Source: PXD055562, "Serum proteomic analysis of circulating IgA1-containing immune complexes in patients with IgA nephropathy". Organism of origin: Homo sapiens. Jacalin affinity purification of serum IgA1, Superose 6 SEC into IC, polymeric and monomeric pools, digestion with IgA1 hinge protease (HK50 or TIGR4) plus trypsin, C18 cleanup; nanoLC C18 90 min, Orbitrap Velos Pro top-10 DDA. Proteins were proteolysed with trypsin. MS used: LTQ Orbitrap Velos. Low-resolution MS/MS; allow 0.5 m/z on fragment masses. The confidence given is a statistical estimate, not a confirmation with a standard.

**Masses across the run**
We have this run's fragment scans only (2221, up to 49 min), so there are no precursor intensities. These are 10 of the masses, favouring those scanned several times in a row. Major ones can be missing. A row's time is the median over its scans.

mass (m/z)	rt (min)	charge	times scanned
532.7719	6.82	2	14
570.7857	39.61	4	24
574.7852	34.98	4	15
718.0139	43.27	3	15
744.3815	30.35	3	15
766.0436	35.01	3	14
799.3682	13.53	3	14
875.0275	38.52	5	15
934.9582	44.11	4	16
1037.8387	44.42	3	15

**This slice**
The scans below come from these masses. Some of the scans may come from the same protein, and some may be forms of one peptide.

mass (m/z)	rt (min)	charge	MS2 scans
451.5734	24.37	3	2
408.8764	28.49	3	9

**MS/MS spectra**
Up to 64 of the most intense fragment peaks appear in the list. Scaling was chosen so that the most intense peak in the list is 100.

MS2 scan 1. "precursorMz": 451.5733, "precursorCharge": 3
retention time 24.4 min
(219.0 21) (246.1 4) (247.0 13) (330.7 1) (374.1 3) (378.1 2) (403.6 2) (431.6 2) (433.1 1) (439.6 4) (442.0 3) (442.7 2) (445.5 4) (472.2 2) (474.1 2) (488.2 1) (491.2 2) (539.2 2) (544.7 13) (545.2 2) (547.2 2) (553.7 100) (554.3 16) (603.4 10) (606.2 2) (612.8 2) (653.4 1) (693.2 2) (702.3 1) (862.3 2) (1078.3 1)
Leading candidate: FVYHLSDLCKK (99%)
Assigned peaks: a2 219.0, y4^2+ 246.1, b2 247.0, b6^2+ 374.1, y3 378.1, y7^2+ 403.6, parent-H2O^3+ 445.5, y4 491.2, y9-H2O^2+ 544.7, y9^2+ 553.7, y10^2+ 603.4, y5 606.2, y6 693.2, b7 862.3

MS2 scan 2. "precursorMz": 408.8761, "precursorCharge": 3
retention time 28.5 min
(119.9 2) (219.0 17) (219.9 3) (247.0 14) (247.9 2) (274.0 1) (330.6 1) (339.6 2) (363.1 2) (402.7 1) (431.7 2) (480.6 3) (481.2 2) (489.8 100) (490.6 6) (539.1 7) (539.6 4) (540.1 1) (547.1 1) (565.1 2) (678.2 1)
Compared with scan 1, the neutral mass is about 128.09 Da lighter. Recurring here: that scan's b2. Shifted by that mass, divided by the ion's charge: that scan's y4 to 363.1 (y3 here), y6 to 565.1 (y5 here), y9^2+ to 489.8 (y8^2+ here), y10^2+ to 539.1 (y9^2+ here).
Leading candidate: FVYHLSDLCK (99%)
Assigned peaks: a2 219.0, b2 247.0, y3 363.1, b7^2+ 431.7, y8-H2O^2+ 480.6, y8^2+ 489.8, y9^2+ 539.1, y5 565.1, y6 678.2

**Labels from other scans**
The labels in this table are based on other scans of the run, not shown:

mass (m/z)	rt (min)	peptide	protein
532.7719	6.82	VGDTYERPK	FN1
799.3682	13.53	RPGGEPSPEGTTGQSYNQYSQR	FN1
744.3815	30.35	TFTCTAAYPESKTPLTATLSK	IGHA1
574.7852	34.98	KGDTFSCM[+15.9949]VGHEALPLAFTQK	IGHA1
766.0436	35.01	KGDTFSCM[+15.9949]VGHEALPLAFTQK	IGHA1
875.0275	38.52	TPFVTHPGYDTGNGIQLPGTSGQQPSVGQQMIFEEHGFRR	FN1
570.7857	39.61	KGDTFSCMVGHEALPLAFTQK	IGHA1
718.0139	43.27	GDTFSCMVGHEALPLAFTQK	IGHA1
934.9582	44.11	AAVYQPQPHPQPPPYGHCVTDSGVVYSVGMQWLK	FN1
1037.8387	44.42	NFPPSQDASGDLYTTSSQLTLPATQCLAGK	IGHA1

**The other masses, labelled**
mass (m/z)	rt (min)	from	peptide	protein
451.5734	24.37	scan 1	FVYHLSDLCKK	JCHAIN
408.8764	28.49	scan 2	FVYHLSDLCK	JCHAIN

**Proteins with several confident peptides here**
- Scans 1 and 2: 2 peptides of Immunoglobulin J chain (JCHAIN, P01591). These scans cover residues 83-93 of its 159 residues.